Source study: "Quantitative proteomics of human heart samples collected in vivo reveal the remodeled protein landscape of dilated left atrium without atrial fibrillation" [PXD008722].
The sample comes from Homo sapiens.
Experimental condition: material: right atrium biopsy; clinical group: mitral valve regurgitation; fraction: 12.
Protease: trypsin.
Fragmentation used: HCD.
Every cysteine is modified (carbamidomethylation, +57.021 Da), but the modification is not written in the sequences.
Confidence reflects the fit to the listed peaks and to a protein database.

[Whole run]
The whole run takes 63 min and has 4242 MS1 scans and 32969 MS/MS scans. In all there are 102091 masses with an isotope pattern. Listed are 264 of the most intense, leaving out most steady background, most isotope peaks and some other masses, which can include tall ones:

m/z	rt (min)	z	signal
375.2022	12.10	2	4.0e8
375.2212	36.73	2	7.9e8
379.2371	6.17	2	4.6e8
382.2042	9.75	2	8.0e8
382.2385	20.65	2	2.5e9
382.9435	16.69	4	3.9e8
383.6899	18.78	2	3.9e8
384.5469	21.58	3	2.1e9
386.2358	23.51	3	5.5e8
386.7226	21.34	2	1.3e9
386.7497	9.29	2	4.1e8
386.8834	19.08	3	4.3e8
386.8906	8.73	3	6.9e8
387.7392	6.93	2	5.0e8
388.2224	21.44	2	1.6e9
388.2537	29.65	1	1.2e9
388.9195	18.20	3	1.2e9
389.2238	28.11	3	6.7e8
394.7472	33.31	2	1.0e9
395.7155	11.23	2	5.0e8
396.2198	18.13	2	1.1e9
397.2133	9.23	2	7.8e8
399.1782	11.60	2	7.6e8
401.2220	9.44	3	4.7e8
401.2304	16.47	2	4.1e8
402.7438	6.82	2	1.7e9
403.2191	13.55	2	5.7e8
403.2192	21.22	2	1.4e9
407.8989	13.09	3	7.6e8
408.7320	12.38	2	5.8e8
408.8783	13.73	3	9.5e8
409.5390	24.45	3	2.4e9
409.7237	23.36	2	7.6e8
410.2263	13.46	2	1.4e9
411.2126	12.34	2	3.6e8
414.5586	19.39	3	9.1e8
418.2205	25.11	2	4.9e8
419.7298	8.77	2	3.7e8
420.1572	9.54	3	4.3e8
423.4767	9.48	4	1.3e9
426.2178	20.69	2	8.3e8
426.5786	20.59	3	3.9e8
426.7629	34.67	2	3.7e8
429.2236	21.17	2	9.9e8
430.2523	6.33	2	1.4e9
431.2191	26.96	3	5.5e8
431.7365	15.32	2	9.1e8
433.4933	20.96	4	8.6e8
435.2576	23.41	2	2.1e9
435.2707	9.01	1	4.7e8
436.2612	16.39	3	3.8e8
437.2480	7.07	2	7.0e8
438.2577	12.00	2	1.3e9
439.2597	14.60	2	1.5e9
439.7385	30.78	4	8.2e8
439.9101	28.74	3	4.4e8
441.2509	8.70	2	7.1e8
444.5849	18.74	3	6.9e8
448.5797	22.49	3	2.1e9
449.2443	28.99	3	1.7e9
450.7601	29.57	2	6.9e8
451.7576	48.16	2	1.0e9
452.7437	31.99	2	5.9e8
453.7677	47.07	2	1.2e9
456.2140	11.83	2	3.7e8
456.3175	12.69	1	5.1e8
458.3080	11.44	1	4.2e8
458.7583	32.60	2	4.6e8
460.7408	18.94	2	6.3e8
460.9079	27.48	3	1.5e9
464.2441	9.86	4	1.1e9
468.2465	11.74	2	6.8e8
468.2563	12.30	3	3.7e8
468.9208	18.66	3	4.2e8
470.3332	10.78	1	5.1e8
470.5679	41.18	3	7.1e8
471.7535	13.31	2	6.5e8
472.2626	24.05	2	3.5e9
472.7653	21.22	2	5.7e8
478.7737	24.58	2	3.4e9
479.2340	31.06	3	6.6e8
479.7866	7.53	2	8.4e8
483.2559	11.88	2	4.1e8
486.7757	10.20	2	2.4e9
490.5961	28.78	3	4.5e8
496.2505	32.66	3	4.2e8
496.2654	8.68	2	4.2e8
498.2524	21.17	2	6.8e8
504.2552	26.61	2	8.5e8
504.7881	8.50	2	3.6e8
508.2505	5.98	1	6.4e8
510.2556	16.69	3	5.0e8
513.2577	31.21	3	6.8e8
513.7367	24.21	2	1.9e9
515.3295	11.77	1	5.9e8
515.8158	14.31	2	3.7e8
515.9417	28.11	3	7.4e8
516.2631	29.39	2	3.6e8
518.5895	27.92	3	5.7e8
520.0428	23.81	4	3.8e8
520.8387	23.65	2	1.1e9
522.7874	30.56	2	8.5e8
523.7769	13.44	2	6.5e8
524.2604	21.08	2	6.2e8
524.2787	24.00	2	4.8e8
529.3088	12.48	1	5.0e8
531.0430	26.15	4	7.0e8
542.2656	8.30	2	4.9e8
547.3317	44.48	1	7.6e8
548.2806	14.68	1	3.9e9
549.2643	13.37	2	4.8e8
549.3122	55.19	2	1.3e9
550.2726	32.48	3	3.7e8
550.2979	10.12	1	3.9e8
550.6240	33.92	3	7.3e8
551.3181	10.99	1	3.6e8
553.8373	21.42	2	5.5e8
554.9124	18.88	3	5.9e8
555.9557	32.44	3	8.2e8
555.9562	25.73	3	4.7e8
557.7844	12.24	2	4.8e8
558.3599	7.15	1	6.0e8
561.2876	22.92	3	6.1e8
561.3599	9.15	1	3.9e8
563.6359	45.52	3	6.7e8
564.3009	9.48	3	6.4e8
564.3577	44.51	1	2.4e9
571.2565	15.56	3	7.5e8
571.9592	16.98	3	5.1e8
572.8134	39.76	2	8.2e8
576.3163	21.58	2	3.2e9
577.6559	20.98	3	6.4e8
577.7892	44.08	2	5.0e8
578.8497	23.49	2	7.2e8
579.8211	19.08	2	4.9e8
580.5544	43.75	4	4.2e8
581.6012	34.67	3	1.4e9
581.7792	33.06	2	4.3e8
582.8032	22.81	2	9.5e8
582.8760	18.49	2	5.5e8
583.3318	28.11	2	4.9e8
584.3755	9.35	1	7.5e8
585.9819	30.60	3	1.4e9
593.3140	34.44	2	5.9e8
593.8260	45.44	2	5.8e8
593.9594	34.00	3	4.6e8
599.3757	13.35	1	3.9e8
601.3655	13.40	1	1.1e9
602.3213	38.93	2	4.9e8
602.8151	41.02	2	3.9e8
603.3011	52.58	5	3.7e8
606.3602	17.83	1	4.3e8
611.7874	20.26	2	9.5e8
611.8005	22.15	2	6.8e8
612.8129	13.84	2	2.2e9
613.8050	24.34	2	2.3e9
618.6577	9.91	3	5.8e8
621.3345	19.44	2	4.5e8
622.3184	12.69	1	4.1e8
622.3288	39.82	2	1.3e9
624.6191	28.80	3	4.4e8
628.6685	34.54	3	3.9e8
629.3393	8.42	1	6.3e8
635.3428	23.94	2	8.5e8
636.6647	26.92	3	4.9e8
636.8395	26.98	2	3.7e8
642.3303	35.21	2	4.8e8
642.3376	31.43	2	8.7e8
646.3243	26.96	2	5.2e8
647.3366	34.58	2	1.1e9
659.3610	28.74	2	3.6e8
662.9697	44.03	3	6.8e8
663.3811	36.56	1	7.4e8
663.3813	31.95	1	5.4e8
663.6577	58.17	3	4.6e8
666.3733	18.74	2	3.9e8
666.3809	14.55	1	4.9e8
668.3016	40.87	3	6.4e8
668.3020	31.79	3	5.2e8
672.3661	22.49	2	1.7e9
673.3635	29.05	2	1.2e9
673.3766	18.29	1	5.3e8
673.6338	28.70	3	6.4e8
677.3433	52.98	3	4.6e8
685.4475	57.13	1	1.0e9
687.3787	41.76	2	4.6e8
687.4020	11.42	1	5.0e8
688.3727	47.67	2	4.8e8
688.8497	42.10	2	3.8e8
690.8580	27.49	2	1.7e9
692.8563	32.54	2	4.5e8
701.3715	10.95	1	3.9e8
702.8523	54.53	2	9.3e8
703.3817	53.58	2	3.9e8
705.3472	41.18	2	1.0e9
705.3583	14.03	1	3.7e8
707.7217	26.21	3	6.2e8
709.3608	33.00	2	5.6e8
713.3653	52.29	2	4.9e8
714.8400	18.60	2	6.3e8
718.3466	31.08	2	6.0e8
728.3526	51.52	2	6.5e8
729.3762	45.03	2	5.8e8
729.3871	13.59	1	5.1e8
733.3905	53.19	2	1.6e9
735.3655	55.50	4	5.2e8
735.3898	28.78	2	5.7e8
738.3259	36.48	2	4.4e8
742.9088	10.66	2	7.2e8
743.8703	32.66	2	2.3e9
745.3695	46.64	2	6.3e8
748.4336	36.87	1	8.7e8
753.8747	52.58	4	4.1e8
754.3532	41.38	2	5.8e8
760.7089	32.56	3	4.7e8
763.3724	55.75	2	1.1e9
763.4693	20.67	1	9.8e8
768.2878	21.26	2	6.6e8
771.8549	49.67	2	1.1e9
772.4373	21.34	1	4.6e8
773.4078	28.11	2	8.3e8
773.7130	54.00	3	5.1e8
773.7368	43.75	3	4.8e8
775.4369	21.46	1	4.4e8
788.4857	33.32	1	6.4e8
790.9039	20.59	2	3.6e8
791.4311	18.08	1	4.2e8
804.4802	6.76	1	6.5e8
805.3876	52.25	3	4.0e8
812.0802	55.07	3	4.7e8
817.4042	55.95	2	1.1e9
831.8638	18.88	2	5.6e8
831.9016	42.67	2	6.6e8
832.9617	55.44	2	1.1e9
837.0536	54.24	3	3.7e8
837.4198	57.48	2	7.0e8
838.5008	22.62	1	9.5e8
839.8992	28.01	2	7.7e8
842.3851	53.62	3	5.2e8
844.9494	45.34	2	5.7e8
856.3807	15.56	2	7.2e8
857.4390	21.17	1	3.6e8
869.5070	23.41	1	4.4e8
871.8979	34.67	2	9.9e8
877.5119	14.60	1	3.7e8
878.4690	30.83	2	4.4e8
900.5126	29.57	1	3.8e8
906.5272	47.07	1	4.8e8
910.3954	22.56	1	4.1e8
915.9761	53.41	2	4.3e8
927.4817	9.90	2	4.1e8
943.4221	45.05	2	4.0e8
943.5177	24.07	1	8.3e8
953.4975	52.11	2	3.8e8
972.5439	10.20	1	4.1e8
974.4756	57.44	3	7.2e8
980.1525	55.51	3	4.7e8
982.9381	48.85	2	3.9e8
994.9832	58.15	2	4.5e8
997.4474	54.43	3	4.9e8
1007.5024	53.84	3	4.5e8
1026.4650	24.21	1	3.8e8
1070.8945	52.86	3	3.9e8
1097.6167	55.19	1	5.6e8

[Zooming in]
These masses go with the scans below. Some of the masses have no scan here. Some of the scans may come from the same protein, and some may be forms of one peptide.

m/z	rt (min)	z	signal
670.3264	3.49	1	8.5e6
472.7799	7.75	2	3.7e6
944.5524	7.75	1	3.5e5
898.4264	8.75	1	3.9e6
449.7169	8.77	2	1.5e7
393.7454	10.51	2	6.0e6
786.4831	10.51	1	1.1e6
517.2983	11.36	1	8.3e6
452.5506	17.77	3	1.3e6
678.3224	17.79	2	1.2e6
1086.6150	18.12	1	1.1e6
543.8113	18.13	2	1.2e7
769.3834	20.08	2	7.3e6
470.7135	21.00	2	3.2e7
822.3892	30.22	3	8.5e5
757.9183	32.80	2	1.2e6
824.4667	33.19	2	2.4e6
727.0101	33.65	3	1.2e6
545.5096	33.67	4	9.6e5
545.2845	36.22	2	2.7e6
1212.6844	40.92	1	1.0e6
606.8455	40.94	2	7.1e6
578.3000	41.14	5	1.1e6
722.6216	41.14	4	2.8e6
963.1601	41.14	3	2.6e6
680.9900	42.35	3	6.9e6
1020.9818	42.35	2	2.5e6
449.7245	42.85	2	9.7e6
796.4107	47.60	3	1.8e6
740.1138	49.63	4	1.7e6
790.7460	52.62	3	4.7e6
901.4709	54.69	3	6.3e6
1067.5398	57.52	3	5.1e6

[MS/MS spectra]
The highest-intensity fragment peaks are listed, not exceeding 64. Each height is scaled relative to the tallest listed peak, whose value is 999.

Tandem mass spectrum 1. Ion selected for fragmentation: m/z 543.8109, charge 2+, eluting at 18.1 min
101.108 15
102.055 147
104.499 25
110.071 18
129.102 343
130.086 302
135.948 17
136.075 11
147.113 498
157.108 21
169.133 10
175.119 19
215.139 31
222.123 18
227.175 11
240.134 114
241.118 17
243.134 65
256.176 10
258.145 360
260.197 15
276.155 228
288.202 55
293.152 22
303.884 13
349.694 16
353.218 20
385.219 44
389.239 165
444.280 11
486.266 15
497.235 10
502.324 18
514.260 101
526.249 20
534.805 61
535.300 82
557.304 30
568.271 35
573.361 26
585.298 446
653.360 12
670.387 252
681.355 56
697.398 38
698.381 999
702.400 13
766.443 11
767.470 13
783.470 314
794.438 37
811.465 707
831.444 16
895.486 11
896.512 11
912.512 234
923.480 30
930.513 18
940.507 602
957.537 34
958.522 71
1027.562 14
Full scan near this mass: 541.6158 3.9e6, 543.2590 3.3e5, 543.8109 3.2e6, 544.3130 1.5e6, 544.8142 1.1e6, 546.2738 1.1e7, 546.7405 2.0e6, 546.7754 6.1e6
Leading candidate: RVEEAILEK, firm, 99%
Fragment annotation: y1 (147.113); y2 (276.155); y3 (389.239); y4 (502.324); y5 (573.361); y6 (702.400); y7 (831.444); y8 (930.513); b2 (256.176); b3 (385.219); b4 (514.260); b5 (585.298); b5^2 (293.152); b6 (698.381); b6^2 (349.694); b7 (811.465); b8 (940.507); y1-H2O (129.102); y1-NH3 (130.086); y2-H2O (258.145); b4-NH3 (497.235); b5-NH3 (568.271); b6-NH3 (681.355); b7-NH3 (794.438); b8-NH3 (923.480); a4 (486.266); a5 (557.304); a6 (670.387); a7 (783.470); a8 (912.512); precursor-H2O^2 (534.805); precursor-NH3^2 (535.300); internal LE-CO (215.139); internal IL (227.175); internal LE (243.134); imm K (101.108); imm E (102.055)

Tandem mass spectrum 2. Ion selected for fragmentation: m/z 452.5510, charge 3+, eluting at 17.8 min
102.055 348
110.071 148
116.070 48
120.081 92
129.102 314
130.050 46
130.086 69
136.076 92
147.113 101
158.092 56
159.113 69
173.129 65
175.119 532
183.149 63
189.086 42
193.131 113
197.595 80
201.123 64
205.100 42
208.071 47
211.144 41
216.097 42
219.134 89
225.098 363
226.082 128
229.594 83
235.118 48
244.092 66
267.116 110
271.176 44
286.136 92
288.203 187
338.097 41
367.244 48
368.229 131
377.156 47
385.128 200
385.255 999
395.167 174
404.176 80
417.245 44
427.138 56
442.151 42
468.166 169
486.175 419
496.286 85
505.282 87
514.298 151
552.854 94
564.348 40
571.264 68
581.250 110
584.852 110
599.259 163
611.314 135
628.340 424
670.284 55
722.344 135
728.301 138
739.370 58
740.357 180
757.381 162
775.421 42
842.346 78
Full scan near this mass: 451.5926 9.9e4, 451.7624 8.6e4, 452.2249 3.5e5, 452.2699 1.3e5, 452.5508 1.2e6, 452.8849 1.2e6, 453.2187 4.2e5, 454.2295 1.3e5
Leading candidate: SHCTLENEPLR, firm, 99%
Fragment annotation: y1 (175.119); y2 (288.203); y3 (385.255); y3^2 (193.131); y4 (514.298); y5 (628.340); y6 (757.381); b2 (225.098); b3 (385.128); b4 (486.175); b5 (599.259); b6 (728.301); b7 (842.346); y1-NH3 (158.092); y2-NH3 (271.176); y3-H2O (367.244); y3-NH3 (368.229); y4-H2O (496.286); y5-NH3 (611.314); y6-H2O (739.370); y6-NH3 (740.357); b4-H2O (468.166); b5-H2O (581.250); a5 (571.264); internal PL-CO (183.149); internal PL (211.144); internal EN-CO (216.097); internal EN-H2O (226.082); internal EN (244.092); imm E (102.055); imm H (110.071)

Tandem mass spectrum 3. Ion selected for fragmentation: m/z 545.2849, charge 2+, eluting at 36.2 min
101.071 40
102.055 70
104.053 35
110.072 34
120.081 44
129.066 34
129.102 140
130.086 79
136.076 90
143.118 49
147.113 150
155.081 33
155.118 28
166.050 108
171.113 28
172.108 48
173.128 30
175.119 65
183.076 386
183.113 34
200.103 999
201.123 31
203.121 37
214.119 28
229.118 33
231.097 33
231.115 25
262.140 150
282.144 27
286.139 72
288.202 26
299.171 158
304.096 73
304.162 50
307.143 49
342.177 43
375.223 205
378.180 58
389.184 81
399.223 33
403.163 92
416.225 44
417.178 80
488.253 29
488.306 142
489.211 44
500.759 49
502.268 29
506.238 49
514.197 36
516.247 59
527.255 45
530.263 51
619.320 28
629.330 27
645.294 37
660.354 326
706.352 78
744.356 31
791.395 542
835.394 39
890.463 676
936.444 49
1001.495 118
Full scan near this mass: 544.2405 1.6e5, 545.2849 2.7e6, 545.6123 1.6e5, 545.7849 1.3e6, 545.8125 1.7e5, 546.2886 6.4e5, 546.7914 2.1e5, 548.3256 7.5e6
Leading candidate: AQVMGDILDK, firm, 99%
Fragment annotation: y1 (147.113); y2 (262.140); y3 (375.223); y4 (488.306); y6 (660.354); y7 (791.395); y8 (890.463); b2 (200.103); b3 (299.171); y1-H2O (129.102); y1-NH3 (130.086); y9-NH3 (1001.495); y9-H2O^2 (500.759); b2-NH3 (183.076); b3-NH3 (282.144); a2 (172.108); internal DI-CO (201.123); internal VM-CO (203.121); internal DI (229.118); internal VM (231.115); internal GDI (286.139); internal MGD (304.096); internal GDIL (399.223); internal VMGD (403.163); internal MGDI (417.178); imm Q (101.071); imm M (104.053)

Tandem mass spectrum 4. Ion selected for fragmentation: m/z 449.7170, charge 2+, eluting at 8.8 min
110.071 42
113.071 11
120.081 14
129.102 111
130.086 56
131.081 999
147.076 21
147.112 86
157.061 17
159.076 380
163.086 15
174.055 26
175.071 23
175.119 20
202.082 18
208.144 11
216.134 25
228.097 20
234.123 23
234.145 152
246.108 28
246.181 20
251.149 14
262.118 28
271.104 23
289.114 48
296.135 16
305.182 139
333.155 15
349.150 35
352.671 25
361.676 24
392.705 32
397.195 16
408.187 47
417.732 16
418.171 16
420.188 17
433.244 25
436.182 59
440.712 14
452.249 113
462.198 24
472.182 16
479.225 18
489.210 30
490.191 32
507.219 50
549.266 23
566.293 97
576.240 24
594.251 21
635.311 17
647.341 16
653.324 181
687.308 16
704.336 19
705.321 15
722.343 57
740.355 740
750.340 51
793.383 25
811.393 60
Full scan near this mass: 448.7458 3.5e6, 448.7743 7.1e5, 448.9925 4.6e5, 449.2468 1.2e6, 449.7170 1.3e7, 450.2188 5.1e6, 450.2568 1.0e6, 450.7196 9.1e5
Leading candidate: SASSNFASK, firm, 99%
Fragment annotation: y1 (147.112); y2 (234.145); y3 (305.182); y4 (452.249); y5 (566.293); y6 (653.324); y7 (740.355); y8 (811.393); b2 (159.076); b3 (246.108); b6 (594.251); y1-H2O (129.102); y1-NH3 (130.086); y2-H2O (216.134); y5-NH3 (549.266); y6-H2O (635.311); y7-H2O (722.343); y7-H2O^2 (361.676); y8-H2O (793.383); y8-H2O^2 (397.195); b3-H2O (228.097); b6-H2O (576.240); a2 (131.081); precursor-H2O^2 (440.712); internal SS-CO (147.076); internal SS-H2O (157.061); internal SS (175.071); internal SN (202.082); internal NF-CO (234.123); internal NF (262.118); internal SSN-H2O (271.104); internal SSN (289.114); internal NFA (333.155); internal SNF (349.150); internal SNFA (420.188); internal SSNF (436.182); imm F (120.081)

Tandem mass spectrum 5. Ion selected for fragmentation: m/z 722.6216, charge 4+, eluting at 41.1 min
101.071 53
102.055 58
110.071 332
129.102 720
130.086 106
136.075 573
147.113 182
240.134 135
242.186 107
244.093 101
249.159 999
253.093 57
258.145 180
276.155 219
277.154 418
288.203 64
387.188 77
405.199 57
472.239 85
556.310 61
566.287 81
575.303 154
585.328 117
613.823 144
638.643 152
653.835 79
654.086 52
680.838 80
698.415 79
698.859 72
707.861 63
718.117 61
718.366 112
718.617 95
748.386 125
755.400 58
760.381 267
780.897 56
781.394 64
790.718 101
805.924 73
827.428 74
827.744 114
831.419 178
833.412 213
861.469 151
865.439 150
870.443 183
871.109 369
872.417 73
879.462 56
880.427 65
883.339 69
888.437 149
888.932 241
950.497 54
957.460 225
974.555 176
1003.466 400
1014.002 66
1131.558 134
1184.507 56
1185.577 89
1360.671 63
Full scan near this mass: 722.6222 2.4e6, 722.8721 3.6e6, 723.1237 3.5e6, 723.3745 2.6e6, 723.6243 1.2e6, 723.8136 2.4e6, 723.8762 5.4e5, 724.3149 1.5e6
Leading candidate: YILKDDILHDTSLTQKDQGQGLEEK, firm, 99%
Fragment annotation: y1 (147.113); y2 (276.155); y3 (405.199); y5 (575.303); y7 (760.381); y8 (888.437); y9 (1003.466); y10 (1131.558); y10^2 (566.287); y12 (1360.671); y12^2 (680.838); y14^2 (780.897); y15^2 (831.419); y16^2 (888.932); y17^2 (957.460); y17^3 (638.643); y18^2 (1014.002); y21^3 (790.718); y22^3 (833.412); y23^3 (871.109); b2 (277.154); b6 (748.386); b7 (861.469); b8 (974.555); b9^2 (556.310); b10^2 (613.823); b12^2 (707.861); b12^3 (472.239); y1-H2O (129.102); y1-NH3 (130.086); y2-H2O (258.145); y3-H2O (387.188); y16-NH3^2 (880.427); b12-H2O^2 (698.859); b13-H2O^2 (755.400); b14-H2O^2 (805.924); a2 (249.159); precursor-H2O^4 (718.117); precursor-NH3^4 (718.366); internal LK (242.186); internal DQ (244.093); internal HD (253.093); imm Q (101.071); imm E (102.055); imm H (110.071); imm Y (136.075); precursor-NH3^4 isotope (718.617); y14^2 isotope (781.394)

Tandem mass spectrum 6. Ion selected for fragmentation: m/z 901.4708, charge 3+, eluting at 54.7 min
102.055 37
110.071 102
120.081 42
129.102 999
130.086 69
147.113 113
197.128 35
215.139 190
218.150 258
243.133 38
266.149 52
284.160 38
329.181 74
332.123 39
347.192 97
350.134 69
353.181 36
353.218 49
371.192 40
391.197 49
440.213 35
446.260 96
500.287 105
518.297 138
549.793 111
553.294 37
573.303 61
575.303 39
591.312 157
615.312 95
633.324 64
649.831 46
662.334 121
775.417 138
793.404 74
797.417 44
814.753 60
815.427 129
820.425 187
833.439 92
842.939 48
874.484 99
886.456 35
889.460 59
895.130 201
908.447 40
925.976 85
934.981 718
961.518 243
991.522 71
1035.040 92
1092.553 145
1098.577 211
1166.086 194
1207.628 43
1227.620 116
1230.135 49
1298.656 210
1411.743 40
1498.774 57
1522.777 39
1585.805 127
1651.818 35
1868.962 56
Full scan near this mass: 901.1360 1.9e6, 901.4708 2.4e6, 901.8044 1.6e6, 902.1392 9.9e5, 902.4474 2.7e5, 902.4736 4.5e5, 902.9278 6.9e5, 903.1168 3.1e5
Leading candidate: EIKFDSLPSVSSIAEHSVLSEVEAK via the M+1 peak, firm, 99%
Fragment annotation: y1 (147.113); y2 (218.150); y3 (347.192); y4 (446.260); y5 (575.303); y6 (662.334); y7 (775.417); y8 (874.484); y9 (961.518); y10 (1098.577); y10^2 (549.793); y11 (1227.620); y12 (1298.656); y12^2 (649.831); y13 (1411.743); y14 (1498.774); y15 (1585.805); y15^2 (793.404); y16^2 (842.939); y17^2 (886.456); y18 (1868.962); y18^2 (934.981); y19^2 (991.522); y20^2 (1035.040); y21^2 (1092.553); y22^2 (1166.086); y23^2 (1230.135); y23^3 (820.425); b2 (243.133); b4 (518.297); b5 (633.324); b7 (833.439); y1-H2O (129.102); y1-NH3 (130.086); y3-H2O (329.181); y18-H2O^2 (925.976); b3-H2O (353.218); b4-H2O (500.287); b5-H2O (615.312); b7-H2O (815.427); a1 (102.055); a2 (215.139); precursor-H2O^3 (895.130); internal PSV-H2O (266.149); internal PSV (284.160); internal FDS-H2O (332.123); internal FDS (350.134); internal PSVS (371.192); internal KFD (391.197); imm H (110.071); imm F (120.081)

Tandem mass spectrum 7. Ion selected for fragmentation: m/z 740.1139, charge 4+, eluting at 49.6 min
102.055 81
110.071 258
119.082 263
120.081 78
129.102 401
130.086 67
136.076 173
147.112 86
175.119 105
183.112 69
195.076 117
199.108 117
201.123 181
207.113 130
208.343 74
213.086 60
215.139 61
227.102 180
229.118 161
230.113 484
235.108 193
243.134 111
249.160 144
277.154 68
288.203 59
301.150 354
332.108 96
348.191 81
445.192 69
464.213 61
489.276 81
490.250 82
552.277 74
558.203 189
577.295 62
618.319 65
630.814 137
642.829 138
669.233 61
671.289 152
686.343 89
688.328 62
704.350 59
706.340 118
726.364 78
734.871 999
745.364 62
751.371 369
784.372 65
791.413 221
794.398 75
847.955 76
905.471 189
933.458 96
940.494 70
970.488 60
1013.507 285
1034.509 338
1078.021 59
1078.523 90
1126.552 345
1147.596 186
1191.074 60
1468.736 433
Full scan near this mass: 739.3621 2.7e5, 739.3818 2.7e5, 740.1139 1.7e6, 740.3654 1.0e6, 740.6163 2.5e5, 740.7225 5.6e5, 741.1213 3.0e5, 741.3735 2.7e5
Leading candidate: TQAYLEPESEDLIPSHLTSEVEKGER, firm, 99%
Fragment annotation: y1 (175.119); y4 (489.276); y5 (618.319); y8 (933.458); y9 (1034.509); y10 (1147.596); y11^2 (642.829); y12^2 (686.343); y13 (1468.736); y13^2 (734.871); y13^3 (490.250); y14^2 (791.413); y15^2 (847.955); y16^2 (905.471); y18^2 (1013.507); y19^2 (1078.021); y20^2 (1126.552); y20^3 (751.371); y21^2 (1191.074); b2 (230.113); b3 (301.150); b4 (464.213); b5 (577.295); b6 (706.340); y13-NH3^2 (726.364); b2-NH3 (213.086); b6-H2O (688.328); internal EP-CO (199.108); internal DL-CO (201.123); internal AY-CO (207.113); internal LT (215.139); internal EP (227.102); internal DL (229.118); internal AY (235.108); internal LE (243.134); internal YL-CO (249.160); internal YL (277.154); internal SED (332.108); internal AYL (348.191); internal SEDL (445.192); internal PESED (558.203); internal PESEDL (671.289); imm E (102.055); imm H (110.071); imm Y (136.076); y19^2 isotope (1078.523)

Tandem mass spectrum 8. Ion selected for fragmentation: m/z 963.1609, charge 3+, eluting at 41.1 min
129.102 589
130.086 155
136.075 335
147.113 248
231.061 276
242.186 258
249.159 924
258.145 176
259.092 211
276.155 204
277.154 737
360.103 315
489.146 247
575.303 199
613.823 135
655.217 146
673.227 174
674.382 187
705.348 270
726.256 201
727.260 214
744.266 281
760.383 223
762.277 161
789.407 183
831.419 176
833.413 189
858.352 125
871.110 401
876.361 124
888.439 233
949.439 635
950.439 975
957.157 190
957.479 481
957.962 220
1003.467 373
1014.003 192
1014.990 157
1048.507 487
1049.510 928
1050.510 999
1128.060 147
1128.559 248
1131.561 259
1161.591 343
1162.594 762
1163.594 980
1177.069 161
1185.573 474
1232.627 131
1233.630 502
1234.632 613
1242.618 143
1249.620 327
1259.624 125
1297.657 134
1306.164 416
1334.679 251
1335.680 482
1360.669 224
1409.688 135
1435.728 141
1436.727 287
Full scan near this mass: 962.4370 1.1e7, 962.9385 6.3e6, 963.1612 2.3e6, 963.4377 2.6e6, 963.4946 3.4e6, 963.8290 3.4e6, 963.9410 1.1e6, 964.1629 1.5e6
The same neutral mass as scan 5, in a different charge state and at about the same time. Recurring here: scan 5's y8, y9, y10, y12, y15^2, y18^2, y22^3 and y23^3.
Leading candidate: YILKDDILHDTSLTQKDQGQGLEEK, firm, 99%
Fragment annotation: y1 (147.113); y2 (276.155); y5 (575.303); y7 (760.383); y8 (888.439); y9 (1003.467); y10 (1131.561); y11 (1259.624); y12 (1360.669); y15^2 (831.419); y18^2 (1014.003); y20^2 (1128.060); y21^2 (1185.573); y22^2 (1249.620); y22^3 (833.413); y23^2 (1306.164); y23^3 (871.110); b2 (277.154); b10^2 (613.823); y1-H2O (129.102); y1-NH3 (130.086); y2-H2O (258.145); b22-NH3^2 (1233.630); b23-H2O^2 (1297.657); a2 (249.159); precursor-H2O^3 (957.157); imm Y (136.075); y20^2 isotope (1128.559)

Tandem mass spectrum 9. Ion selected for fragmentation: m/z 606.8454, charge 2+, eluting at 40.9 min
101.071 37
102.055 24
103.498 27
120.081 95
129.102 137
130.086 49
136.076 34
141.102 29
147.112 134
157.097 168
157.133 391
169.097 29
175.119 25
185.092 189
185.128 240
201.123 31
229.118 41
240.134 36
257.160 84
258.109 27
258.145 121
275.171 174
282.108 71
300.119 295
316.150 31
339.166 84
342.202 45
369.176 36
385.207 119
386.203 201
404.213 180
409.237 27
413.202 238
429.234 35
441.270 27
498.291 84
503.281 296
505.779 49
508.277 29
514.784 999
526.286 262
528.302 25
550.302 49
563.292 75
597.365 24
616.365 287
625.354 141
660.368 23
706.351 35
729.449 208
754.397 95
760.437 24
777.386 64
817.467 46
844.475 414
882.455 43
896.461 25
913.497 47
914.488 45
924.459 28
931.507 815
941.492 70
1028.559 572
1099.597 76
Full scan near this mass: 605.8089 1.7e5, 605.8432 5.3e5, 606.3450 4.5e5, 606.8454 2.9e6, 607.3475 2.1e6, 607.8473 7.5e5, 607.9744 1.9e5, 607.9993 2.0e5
Leading candidate: IAPSDLLVEQK, firm, 99%
Fragment annotation: y1 (147.112); y2 (275.171); y3 (404.213); y4 (503.281); y5 (616.365); y6 (729.449); y7 (844.475); y8 (931.507); y9 (1028.559); y9^2 (514.784); y10 (1099.597); y10^2 (550.302); b2 (185.128); y1-H2O (129.102); y1-NH3 (130.086); y2-H2O (257.160); y2-NH3 (258.145); y3-H2O (386.203); y8-H2O (913.497); y8-NH3 (914.488); y9-H2O^2 (505.779); a2 (157.133); internal AP-CO (141.102); internal PS-CO (157.097); internal AP (169.097); internal PS (185.092); internal DL-CO (201.123); internal DL (229.118); internal EQ (258.109); internal PSD-H2O (282.108); internal PSD (300.119); internal SDL (316.150); internal DLL (342.202); internal PSDL (413.202); internal SDLL (429.234); internal DLLV (441.270); internal PSDLL (526.286); internal PSDLLV (625.354); imm Q (101.071); imm E (102.055)

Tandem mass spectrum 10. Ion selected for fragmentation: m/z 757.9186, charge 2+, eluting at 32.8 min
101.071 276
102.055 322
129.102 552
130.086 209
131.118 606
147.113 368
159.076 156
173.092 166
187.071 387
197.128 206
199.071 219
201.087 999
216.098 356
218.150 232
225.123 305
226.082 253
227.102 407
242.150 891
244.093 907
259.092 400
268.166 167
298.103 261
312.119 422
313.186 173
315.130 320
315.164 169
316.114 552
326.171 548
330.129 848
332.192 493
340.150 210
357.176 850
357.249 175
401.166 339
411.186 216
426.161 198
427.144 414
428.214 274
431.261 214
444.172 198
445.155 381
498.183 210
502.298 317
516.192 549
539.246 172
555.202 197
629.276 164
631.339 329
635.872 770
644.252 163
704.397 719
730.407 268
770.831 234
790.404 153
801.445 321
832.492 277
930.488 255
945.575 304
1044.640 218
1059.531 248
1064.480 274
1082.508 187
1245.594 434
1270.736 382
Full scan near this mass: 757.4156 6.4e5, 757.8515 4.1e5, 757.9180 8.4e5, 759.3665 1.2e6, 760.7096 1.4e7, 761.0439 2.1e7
Leading candidate: NEPEVIKPYSPLK via the M+1 peak, firm, 99%
Fragment annotation: y1 (147.113); y3 (357.249); y6 (704.397); y7 (832.492); y8 (945.575); y9 (1044.640); y11 (1270.736); y11^2 (635.872); b2 (244.093); y1-H2O (129.102); y1-NH3 (130.086); b2-H2O (226.082); a2 (216.098); internal PEV (326.171); internal IKPY (502.298); imm E (102.055)

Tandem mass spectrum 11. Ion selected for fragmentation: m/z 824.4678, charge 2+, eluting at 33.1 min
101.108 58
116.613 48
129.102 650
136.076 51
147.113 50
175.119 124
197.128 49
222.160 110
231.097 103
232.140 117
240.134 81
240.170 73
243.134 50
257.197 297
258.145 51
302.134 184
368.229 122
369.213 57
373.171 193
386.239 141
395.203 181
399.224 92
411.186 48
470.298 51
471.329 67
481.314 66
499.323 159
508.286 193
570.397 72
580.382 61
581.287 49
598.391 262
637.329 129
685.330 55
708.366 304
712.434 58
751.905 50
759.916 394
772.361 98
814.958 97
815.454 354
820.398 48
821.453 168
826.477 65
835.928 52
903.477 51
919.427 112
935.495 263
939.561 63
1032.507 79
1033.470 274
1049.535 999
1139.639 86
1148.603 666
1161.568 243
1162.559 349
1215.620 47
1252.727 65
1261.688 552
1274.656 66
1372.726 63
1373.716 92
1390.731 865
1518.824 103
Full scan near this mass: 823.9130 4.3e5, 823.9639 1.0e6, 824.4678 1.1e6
Leading candidate: KKELVNNLAEIYGR via the M+1 peak, firm, 99%
Fragment annotation: y1 (175.119); y2 (232.140); y3 (395.203); y4 (508.286); y5 (637.329); y6 (708.366); y7 (821.453); y8 (935.495); y9 (1049.535); y10 (1148.603); y11 (1261.688); y12 (1390.731); y13 (1518.824); y13^2 (759.916); b2 (257.197); b3 (386.239); b4 (499.323); b5 (598.391); b6 (712.434); b7 (826.477); b8 (939.561); b10 (1139.639); b11 (1252.727); y9-NH3 (1032.507); y12-H2O (1372.726); y12-NH3 (1373.716); b2-NH3 (240.170); b3-H2O (368.229); b3-NH3 (369.213); b4-H2O (481.314); b5-H2O (580.382); a1 (101.108); a4 (471.329); a5 (570.397); precursor-H2O^2 (814.958); precursor-NH3^2 (815.454); internal KE-H2O (240.134); internal EL (243.134); internal KE (258.145); internal KELV (470.298); imm Y (136.076)

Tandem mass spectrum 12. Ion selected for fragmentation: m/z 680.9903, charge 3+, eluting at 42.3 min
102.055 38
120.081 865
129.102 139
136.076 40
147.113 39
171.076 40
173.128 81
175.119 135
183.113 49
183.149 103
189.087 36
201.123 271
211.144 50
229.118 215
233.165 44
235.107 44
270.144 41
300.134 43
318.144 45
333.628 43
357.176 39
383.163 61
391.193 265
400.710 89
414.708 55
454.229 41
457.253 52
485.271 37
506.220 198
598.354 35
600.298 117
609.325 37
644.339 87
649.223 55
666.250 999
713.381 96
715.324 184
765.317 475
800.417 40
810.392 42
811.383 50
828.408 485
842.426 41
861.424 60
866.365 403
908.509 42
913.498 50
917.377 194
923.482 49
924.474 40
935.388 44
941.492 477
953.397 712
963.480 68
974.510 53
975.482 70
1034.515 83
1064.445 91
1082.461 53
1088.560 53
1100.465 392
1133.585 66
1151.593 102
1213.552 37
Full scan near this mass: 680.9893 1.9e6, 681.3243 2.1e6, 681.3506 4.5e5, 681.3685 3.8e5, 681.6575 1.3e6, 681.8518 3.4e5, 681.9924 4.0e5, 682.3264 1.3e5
Leading candidate: VEDKQDLLFSTVCDSER, firm, 99%
Fragment annotation: y1 (175.119); y3 (391.193); y4 (506.220); y5 (666.250); y5^2 (333.628); y6 (765.317); y6^2 (383.163); y7 (866.365); y8 (953.397); y9 (1100.465); y10 (1213.552); b2 (229.118); b5 (600.298); b6 (715.324); b7 (828.408); b7^2 (414.708); b8 (941.492); b9 (1088.560); y5-NH3 (649.223); y8-H2O (935.388); y9-H2O (1082.461); b4-H2O (454.229); b7-H2O (810.392); b7-NH3 (811.383); b8-H2O (923.482); b8-NH3 (924.474); a2 (201.123); a7 (800.417); a8 (913.498); internal ST-H2O (171.076); internal ST (189.087); internal FS (235.107); internal QDL (357.176); internal KQDL (485.271); imm E (102.055); imm F (120.081)

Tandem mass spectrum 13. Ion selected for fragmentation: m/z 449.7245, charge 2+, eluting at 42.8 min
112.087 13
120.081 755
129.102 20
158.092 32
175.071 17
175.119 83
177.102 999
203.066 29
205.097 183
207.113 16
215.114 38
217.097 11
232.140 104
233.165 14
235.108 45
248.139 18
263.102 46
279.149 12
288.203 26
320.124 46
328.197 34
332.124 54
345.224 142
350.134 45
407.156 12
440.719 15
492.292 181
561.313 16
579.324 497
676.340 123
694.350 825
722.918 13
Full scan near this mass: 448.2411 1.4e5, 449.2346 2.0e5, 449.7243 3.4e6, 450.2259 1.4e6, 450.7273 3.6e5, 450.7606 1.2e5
Leading candidate: GFDSFLGR, firm, 99%
Fragment annotation: y1 (175.119); y2 (232.140); y3 (345.224); y4 (492.292); y5 (579.324); y6 (694.350); b2 (205.097); b3 (320.124); b4 (407.156); y1-NH3 (158.092); y2-NH3 (215.114); y3-NH3 (328.197); y5-H2O (561.313); y6-H2O (676.340); a2 (177.102); precursor-H2O^2 (440.719); internal DS-CO (175.071); internal DS (203.066); internal SF-CO (207.113); internal SF-H2O (217.097); internal SF (235.108); internal FD (263.102); internal FDS-H2O (332.124); internal FDS (350.134); imm R-NH3 (112.087); imm F (120.081)

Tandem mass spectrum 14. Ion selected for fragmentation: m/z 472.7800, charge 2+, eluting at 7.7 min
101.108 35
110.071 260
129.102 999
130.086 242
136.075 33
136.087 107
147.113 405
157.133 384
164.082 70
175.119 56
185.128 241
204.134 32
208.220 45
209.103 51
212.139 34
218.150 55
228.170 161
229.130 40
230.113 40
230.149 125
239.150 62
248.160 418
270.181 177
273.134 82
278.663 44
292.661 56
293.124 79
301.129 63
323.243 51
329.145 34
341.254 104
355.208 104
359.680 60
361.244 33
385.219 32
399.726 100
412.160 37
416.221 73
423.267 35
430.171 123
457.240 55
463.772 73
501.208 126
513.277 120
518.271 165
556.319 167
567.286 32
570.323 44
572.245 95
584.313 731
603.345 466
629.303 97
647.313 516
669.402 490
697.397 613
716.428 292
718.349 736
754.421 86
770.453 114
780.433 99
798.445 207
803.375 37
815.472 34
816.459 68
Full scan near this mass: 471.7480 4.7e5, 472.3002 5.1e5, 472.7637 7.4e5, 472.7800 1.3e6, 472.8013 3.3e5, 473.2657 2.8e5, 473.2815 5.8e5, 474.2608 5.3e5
Leading candidate: VREQAITK, firm, 99%
Fragment annotation: y1 (147.113); y2 (248.160); y3 (361.244); b3 (385.219); b4 (513.277); b5 (584.313); b5^2 (292.661); b6 (697.397); b7 (798.445); b7^2 (399.726); y1-H2O (129.102); y1-NH3 (130.086); y2-H2O (230.149); b2-NH3 (239.150); b5-NH3 (567.286); b7-H2O (780.433); a5 (556.319); a6 (669.402); a7 (770.453); precursor-H2O^2 (463.772); internal EQA (329.145); imm K (101.108)

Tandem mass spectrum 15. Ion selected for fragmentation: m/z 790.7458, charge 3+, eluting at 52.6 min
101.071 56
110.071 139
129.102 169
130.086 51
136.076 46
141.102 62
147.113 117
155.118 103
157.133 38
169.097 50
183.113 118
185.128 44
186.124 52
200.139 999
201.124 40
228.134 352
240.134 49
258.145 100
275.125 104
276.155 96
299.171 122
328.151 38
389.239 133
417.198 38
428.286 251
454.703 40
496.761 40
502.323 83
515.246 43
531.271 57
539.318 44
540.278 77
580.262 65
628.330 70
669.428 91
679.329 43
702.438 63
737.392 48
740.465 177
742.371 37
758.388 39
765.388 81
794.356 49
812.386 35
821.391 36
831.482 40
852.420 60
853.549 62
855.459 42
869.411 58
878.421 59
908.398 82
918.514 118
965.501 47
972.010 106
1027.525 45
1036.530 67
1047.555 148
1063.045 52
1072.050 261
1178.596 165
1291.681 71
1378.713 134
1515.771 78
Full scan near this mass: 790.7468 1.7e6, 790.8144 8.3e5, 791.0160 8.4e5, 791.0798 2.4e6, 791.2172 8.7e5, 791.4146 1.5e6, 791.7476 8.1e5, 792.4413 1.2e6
Leading candidate: NIAEGKEIHSLMESESLLLEK, firm, 99%
Fragment annotation: y1 (147.113); y2 (276.155); y3 (389.239); y4 (502.323); y6 (702.438); y7 (831.482); y8 (918.514); y9 (1047.555); y10 (1178.596); y11 (1291.681); y12 (1378.713); y13 (1515.771); y13^2 (758.388); y17^2 (972.010); y18^2 (1036.530); y19^2 (1072.050); b2 (228.134); b3 (299.171); b7 (742.371); b8 (855.459); b9^2 (496.761); b10^2 (540.278); b16^2 (878.421); y1-H2O (129.102); y1-NH3 (130.086); y2-H2O (258.145); y18-H2O^2 (1027.525); y19-H2O^2 (1063.045); b10-H2O^2 (531.271); b16-H2O^2 (869.411); a2 (200.139); internal IA-CO (157.133); internal SL-H2O (183.113); internal IA (185.128); internal GK (186.124); internal SL (201.124); internal SESL (417.198); imm H (110.071)

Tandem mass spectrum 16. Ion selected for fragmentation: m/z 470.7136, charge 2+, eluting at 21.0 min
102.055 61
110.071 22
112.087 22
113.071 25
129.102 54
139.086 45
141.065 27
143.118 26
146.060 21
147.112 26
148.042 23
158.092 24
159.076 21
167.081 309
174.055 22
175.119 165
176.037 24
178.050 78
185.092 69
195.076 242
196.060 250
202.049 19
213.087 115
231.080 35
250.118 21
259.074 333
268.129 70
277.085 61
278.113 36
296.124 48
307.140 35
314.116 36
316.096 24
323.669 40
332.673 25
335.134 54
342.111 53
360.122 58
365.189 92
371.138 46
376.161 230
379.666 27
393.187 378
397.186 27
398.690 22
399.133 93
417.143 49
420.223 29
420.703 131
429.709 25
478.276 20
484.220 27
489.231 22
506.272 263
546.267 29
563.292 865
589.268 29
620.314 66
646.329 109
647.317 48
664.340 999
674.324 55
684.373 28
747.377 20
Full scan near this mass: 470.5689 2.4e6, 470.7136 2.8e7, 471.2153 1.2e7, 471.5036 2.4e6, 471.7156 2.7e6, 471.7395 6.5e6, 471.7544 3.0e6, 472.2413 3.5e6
Leading candidate: EM(+15.99)TGIW(+31.99)R, tentative, 60%; or EM(+15.99)TGLW(+31.99)R, speculative, 30%
Fragment annotation (top candidate): y1 (175.119); y2 (393.187); y3 (506.272); y4 (563.292); y5 (664.340); y5^2 (332.673); b2 (277.085); y1-NH3 (158.092); y2-NH3 (376.161); y4-NH3 (546.267); y5-H2O (646.329); y5-NH3 (647.317); y5-H2O^2 (323.669); y6-CH4SO (747.377); y6-H2O^2 (397.186); b2-CH4SO (213.087); b2-H2O (259.074); b3-H2O (360.122); b4-H2O (417.143); a1 (102.055); internal TG-H2O (141.065); internal TG (159.076); imm R-NH3 (112.087)

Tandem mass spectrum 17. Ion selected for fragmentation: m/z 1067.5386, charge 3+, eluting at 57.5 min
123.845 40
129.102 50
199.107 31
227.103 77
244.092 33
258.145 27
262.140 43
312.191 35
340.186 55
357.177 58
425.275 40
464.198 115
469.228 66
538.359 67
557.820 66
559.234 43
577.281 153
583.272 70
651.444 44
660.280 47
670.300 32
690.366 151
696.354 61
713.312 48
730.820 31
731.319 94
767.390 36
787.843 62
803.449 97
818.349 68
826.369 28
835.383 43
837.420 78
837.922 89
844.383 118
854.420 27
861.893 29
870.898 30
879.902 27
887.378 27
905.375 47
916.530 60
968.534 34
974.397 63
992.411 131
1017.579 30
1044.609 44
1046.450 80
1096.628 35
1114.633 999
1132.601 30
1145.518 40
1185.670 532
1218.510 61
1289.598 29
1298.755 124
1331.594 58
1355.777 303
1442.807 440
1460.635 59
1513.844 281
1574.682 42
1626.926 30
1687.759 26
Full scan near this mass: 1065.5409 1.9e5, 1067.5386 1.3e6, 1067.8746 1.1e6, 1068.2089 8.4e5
Leading candidate: GKDEETASSSPELENLASGLAPTLLLLSDDK, firm, 99%
Fragment annotation: y2 (262.140); y4 (464.198); y5 (577.281); y6 (690.366); y7 (803.449); y8 (916.530); y9 (1017.579); y10 (1114.633); y10^2 (557.820); y11 (1185.670); y12 (1298.755); y13 (1355.777); y14 (1442.807); y15 (1513.844); y16 (1626.926); b5 (559.234); b6 (660.280); b7 (731.319); b8 (818.349); b9 (905.375); b10 (992.411); b12 (1218.510); b13 (1331.594); b14 (1460.635); b14^2 (730.820); b15 (1574.682); b15^2 (787.843); b16 (1687.759); b16^2 (844.383); b17^2 (879.902); y1-H2O (129.102); y10-H2O (1096.628); b7-H2O (713.312); b9-H2O (887.378); b10-H2O (974.397); b16-H2O^2 (835.383); b17-H2O^2 (870.898); internal PT (199.107); internal PE (227.103); internal EN (244.092); internal SGL (258.145); internal PTL (312.191); internal PEL (340.186); internal LEN (357.177); internal PTLL (425.275); internal PELE (469.228); internal PTLLL (538.359); internal PELEN (583.272); internal PTLLLL (651.444); internal PELENL (696.354)

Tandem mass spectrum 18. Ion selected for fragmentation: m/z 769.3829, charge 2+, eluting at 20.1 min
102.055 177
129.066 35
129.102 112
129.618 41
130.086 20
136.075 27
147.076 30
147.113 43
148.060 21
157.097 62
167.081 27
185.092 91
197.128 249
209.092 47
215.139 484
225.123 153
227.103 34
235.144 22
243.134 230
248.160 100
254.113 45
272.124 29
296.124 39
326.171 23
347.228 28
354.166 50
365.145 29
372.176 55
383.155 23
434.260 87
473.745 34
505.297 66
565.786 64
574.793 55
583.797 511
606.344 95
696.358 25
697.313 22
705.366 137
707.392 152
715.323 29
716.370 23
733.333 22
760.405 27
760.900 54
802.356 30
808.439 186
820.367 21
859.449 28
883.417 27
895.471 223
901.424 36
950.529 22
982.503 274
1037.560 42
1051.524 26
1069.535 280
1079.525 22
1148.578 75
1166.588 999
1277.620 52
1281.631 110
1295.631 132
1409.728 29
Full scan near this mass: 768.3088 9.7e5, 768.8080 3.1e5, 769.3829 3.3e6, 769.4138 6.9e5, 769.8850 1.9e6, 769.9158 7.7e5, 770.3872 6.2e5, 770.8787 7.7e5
Leading candidate: EIEPSSSTTTASVTK, firm, 99%
Fragment annotation: y1 (147.113); y2 (248.160); y3 (347.228); y4 (434.260); y5 (505.297); y6 (606.344); y7 (707.392); y8 (808.439); y9 (895.471); y10 (982.503); y11 (1069.535); y12 (1166.588); y12^2 (583.797); y13 (1295.631); b2 (243.134); b3 (372.176); y1-H2O (129.102); y1-NH3 (130.086); y11-H2O (1051.524); y12-H2O (1148.578); y12-H2O^2 (574.793); y13-H2O (1277.620); b2-H2O (225.123); b3-H2O (354.166); a1 (102.055); a2 (215.139); internal PS-CO (157.097); internal PS-H2O (167.081); internal PS (185.092); internal EP-H2O (209.092); internal EP (227.103); internal PSS-H2O (254.113); internal PSS (272.124)

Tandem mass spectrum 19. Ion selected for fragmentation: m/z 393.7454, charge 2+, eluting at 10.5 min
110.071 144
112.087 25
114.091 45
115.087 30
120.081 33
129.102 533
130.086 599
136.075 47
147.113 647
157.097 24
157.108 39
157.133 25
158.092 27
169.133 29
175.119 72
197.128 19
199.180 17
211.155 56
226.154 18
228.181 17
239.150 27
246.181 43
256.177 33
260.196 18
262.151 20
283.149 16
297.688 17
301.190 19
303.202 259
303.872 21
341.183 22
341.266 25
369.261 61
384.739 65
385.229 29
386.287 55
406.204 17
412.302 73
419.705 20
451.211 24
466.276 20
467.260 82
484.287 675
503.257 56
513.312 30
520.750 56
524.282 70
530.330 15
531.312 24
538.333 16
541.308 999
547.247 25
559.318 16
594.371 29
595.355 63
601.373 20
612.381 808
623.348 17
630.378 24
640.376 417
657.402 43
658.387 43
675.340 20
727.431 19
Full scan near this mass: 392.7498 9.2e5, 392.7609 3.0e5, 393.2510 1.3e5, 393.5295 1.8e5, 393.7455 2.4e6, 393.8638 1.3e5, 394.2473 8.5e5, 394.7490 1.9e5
Leading candidate: RVLDGVK, firm, 99%
Fragment annotation: y1 (147.113); y2 (246.181); y3 (303.202); y5 (531.312); y6 (630.378); b2 (256.177); b3 (369.261); b4 (484.287); b5 (541.308); b6 (640.376); y1-H2O (129.102); y1-NH3 (130.086); b2-NH3 (239.150); b4-H2O (466.276); b4-NH3 (467.260); b5-NH3 (524.282); b5-H2O^2 (262.151); b6-NH3 (623.348); a2 (228.181); a3 (341.266); a5 (513.312); a6 (612.381); precursor-H2O^2 (384.739); precursor-NH3^2 (385.229); internal GV (157.097); imm R-NH3 (112.087)

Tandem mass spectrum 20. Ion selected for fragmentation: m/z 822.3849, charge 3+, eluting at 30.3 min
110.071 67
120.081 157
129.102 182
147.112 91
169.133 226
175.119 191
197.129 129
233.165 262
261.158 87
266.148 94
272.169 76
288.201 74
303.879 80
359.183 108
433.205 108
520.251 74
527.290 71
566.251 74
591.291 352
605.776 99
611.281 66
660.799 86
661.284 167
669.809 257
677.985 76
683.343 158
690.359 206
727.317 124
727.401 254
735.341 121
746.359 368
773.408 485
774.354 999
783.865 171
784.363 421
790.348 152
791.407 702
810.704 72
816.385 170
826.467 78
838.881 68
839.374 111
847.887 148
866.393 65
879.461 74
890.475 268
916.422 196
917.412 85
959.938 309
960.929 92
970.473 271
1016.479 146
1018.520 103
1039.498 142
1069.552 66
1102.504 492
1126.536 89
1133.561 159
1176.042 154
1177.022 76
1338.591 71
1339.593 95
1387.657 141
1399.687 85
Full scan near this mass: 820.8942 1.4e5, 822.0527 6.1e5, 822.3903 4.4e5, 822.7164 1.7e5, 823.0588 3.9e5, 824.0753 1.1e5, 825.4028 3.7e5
Leading candidate: IFGDLSHQLDQPGHSDEQRER via the M+1 peak, good, 90%
Fragment annotation: y1 (175.119); y5^2 (359.183); y10^2 (605.776); y11 (1338.591); y11^2 (669.809); y12^2 (727.317); y13^2 (783.865); y14^2 (847.887); y15^2 (916.422); y16^2 (959.938); y17^2 (1016.479); y19^2 (1102.504); y19^3 (735.341); y20^2 (1176.042); y20^3 (784.363); b2 (261.158); b4 (433.205); b10 (1126.536); y11-H2O^2 (660.799); y11-NH3^2 (661.284); y14-H2O^2 (838.881); y14-NH3^2 (839.374); a2 (233.165); precursor-NH3^3 (816.385); imm H (110.071); imm F (120.081); y11 isotope (1339.593)

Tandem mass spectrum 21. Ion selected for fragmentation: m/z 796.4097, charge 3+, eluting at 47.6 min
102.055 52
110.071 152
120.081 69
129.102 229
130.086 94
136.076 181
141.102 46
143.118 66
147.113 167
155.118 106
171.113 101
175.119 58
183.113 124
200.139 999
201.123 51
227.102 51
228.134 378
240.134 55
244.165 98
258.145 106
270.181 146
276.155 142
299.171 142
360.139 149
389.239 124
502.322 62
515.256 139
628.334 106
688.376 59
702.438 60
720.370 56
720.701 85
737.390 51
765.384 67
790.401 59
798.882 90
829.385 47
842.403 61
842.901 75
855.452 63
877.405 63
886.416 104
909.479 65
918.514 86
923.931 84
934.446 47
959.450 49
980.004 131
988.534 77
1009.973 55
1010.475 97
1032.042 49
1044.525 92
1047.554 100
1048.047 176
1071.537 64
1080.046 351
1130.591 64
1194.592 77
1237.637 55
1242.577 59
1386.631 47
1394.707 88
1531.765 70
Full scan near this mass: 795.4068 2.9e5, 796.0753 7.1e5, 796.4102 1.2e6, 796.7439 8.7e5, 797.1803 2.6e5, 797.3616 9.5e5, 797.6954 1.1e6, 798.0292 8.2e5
Leading candidate: NIAEGKEIHSLM(+15.99)ESESLLLEK via the M+1 peak, firm, 99%
Fragment annotation: y1 (147.113); y2 (276.155); y3 (389.239); y4 (502.322); y6 (702.438); y8 (918.514); y9 (1047.554); y10 (1194.592); y12 (1394.707); y13 (1531.765); y17^2 (980.004); y18^2 (1044.525); y19^2 (1080.046); y19^3 (720.370); b2 (228.134); b3 (299.171); b8 (855.452); b15^2 (842.901); b16^2 (886.416); y1-H2O (129.102); y1-NH3 (130.086); y2-H2O (258.145); y10-CH4SO (1130.591); y19-CH4SO^2 (1048.047); y19-NH3^2 (1071.537); b16-H2O^2 (877.405); b17-NH3^2 (934.446); a2 (200.139); precursor-NH3^3 (790.401); internal SL-H2O (183.113); internal SL (201.123); imm E (102.055); imm H (110.071); y19^3 isotope (720.701)

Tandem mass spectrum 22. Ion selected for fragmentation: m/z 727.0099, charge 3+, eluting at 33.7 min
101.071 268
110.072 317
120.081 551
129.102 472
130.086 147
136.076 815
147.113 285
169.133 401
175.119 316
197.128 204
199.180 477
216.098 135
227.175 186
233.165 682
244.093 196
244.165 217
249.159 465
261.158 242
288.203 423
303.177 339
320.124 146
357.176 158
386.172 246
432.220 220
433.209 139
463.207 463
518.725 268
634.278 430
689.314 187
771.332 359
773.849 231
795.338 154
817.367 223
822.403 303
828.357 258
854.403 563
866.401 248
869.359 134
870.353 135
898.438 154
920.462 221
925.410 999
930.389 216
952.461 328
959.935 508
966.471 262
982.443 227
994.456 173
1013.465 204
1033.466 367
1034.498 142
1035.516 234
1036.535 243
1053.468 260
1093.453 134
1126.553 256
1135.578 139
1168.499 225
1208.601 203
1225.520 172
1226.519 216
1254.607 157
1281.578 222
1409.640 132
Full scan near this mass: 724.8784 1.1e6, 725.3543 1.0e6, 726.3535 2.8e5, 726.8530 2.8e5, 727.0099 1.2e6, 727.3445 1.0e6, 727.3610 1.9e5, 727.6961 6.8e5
Leading candidate: IFGDLSHQLDQPGHSDEQR, firm, 99%
Fragment annotation: y1 (175.119); y2 (303.177); y3 (432.220); y5 (634.278); y6 (771.332); y6^2 (386.172); y7 (828.357); y8 (925.410); y8^2 (463.207); y9 (1053.468); y10 (1168.499); y11 (1281.578); y12 (1409.640); y13^2 (773.849); y14^2 (817.367); y17^2 (959.935); y18^2 (1033.466); y18^3 (689.314); b2 (261.158); b4 (433.209); b8 (898.438); b10 (1126.553); b11 (1254.607); y9-NH3^2 (518.725); a2 (233.165); internal DQ-CO (216.098); internal DQ (244.093); internal FGD (320.124); internal QLD (357.176); imm Q (101.071); imm H (110.072); imm F (120.081)

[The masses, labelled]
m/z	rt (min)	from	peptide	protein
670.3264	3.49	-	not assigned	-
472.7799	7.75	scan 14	VREQAITK	UTRN
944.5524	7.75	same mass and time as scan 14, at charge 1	VREQAITK	UTRN
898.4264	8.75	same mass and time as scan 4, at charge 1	SASSNFASK	CMYA5
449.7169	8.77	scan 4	SASSNFASK	CMYA5
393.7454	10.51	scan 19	RVLDGVK	UTRN
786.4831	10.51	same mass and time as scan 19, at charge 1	RVLDGVK	UTRN
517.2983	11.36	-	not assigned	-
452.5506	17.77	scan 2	SHCTLENEPLR	CLEC14A
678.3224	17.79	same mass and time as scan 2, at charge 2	SHCTLENEPLR	CLEC14A
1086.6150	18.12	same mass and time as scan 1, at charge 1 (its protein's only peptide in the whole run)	RVEEAILEK	CCDC127 (rests on one peptide)
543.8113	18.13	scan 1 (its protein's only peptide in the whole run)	RVEEAILEK	CCDC127 (rests on one peptide)
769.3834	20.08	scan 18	EIEPSSSTTTASVTK	CMYA5
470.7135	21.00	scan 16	EM(+15.99)TGIW(+31.99)R (I or L uncertain)	CLIC4 (or a close relative)
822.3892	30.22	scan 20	IFGDLSHQLDQPGHSDEQRER via the M+1 peak	BIN3
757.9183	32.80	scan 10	NEPEVIKPYSPLK via the M+1 peak	CMYA5
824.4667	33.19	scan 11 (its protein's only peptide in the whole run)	KKELVNNLAEIYGR via the M+1 peak	EHD3 (rests on one peptide)
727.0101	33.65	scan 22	IFGDLSHQLDQPGHSDEQR	BIN3
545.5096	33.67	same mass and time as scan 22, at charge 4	IFGDLSHQLDQPGHSDEQR	BIN3
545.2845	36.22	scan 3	AQVMGDILDK	CMYA5
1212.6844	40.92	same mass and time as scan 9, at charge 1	IAPSDLLVEQK	CMYA5
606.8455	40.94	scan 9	IAPSDLLVEQK	CMYA5
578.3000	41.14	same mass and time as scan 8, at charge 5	YILKDDILHDTSLTQKDQGQGLEEK	CMYA5
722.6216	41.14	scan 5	YILKDDILHDTSLTQKDQGQGLEEK	CMYA5
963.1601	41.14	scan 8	YILKDDILHDTSLTQKDQGQGLEEK	CMYA5
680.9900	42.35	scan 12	VEDKQDLLFSTVCDSER	CMYA5
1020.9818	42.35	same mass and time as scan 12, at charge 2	VEDKQDLLFSTVCDSER	CMYA5
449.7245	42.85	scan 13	GFDSFLGR	UTRN
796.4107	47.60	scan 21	NIAEGKEIHSLM(+15.99)ESESLLLEK via the M+1 peak	CMYA5
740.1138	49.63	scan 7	TQAYLEPESEDLIPSHLTSEVEKGER	CMYA5
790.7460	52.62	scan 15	NIAEGKEIHSLMESESLLLEK	CMYA5
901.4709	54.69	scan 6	EIKFDSLPSVSSIAEHSVLSEVEAK via the M+1 peak	CMYA5
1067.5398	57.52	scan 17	GKDEETASSSPELENLASGLAPTLLLLSDDK	CMYA5

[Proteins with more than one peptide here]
- Scans 3, 4, 5, 6, 7, 8, 9, 10, 12, 15, 17, 18 and 21: 11 peptides of Cardiomyopathy-associated protein 5 (CMYA5, Q8N3K9). These scans cover residues 1115-1140, 1274-1286, 1346-1360, 1442-1466, 1491-1507, 1561-1591, 1780-1789, 1812-1822, 2003-2023, 2390-2398 and 3241-3265 of its 4069 residues.
- Scans 13, 14 and 19: 3 peptides of Utrophin (UTRN, P46939). These scans cover residues 658-665, 878-885 and 1449-1455 of its 3433 residues.
- Scans 20 and 22: 2 peptides of Bridging integrator 3 (BIN3, Q9NQY0). These scans cover residues 215-235 of its 253 residues.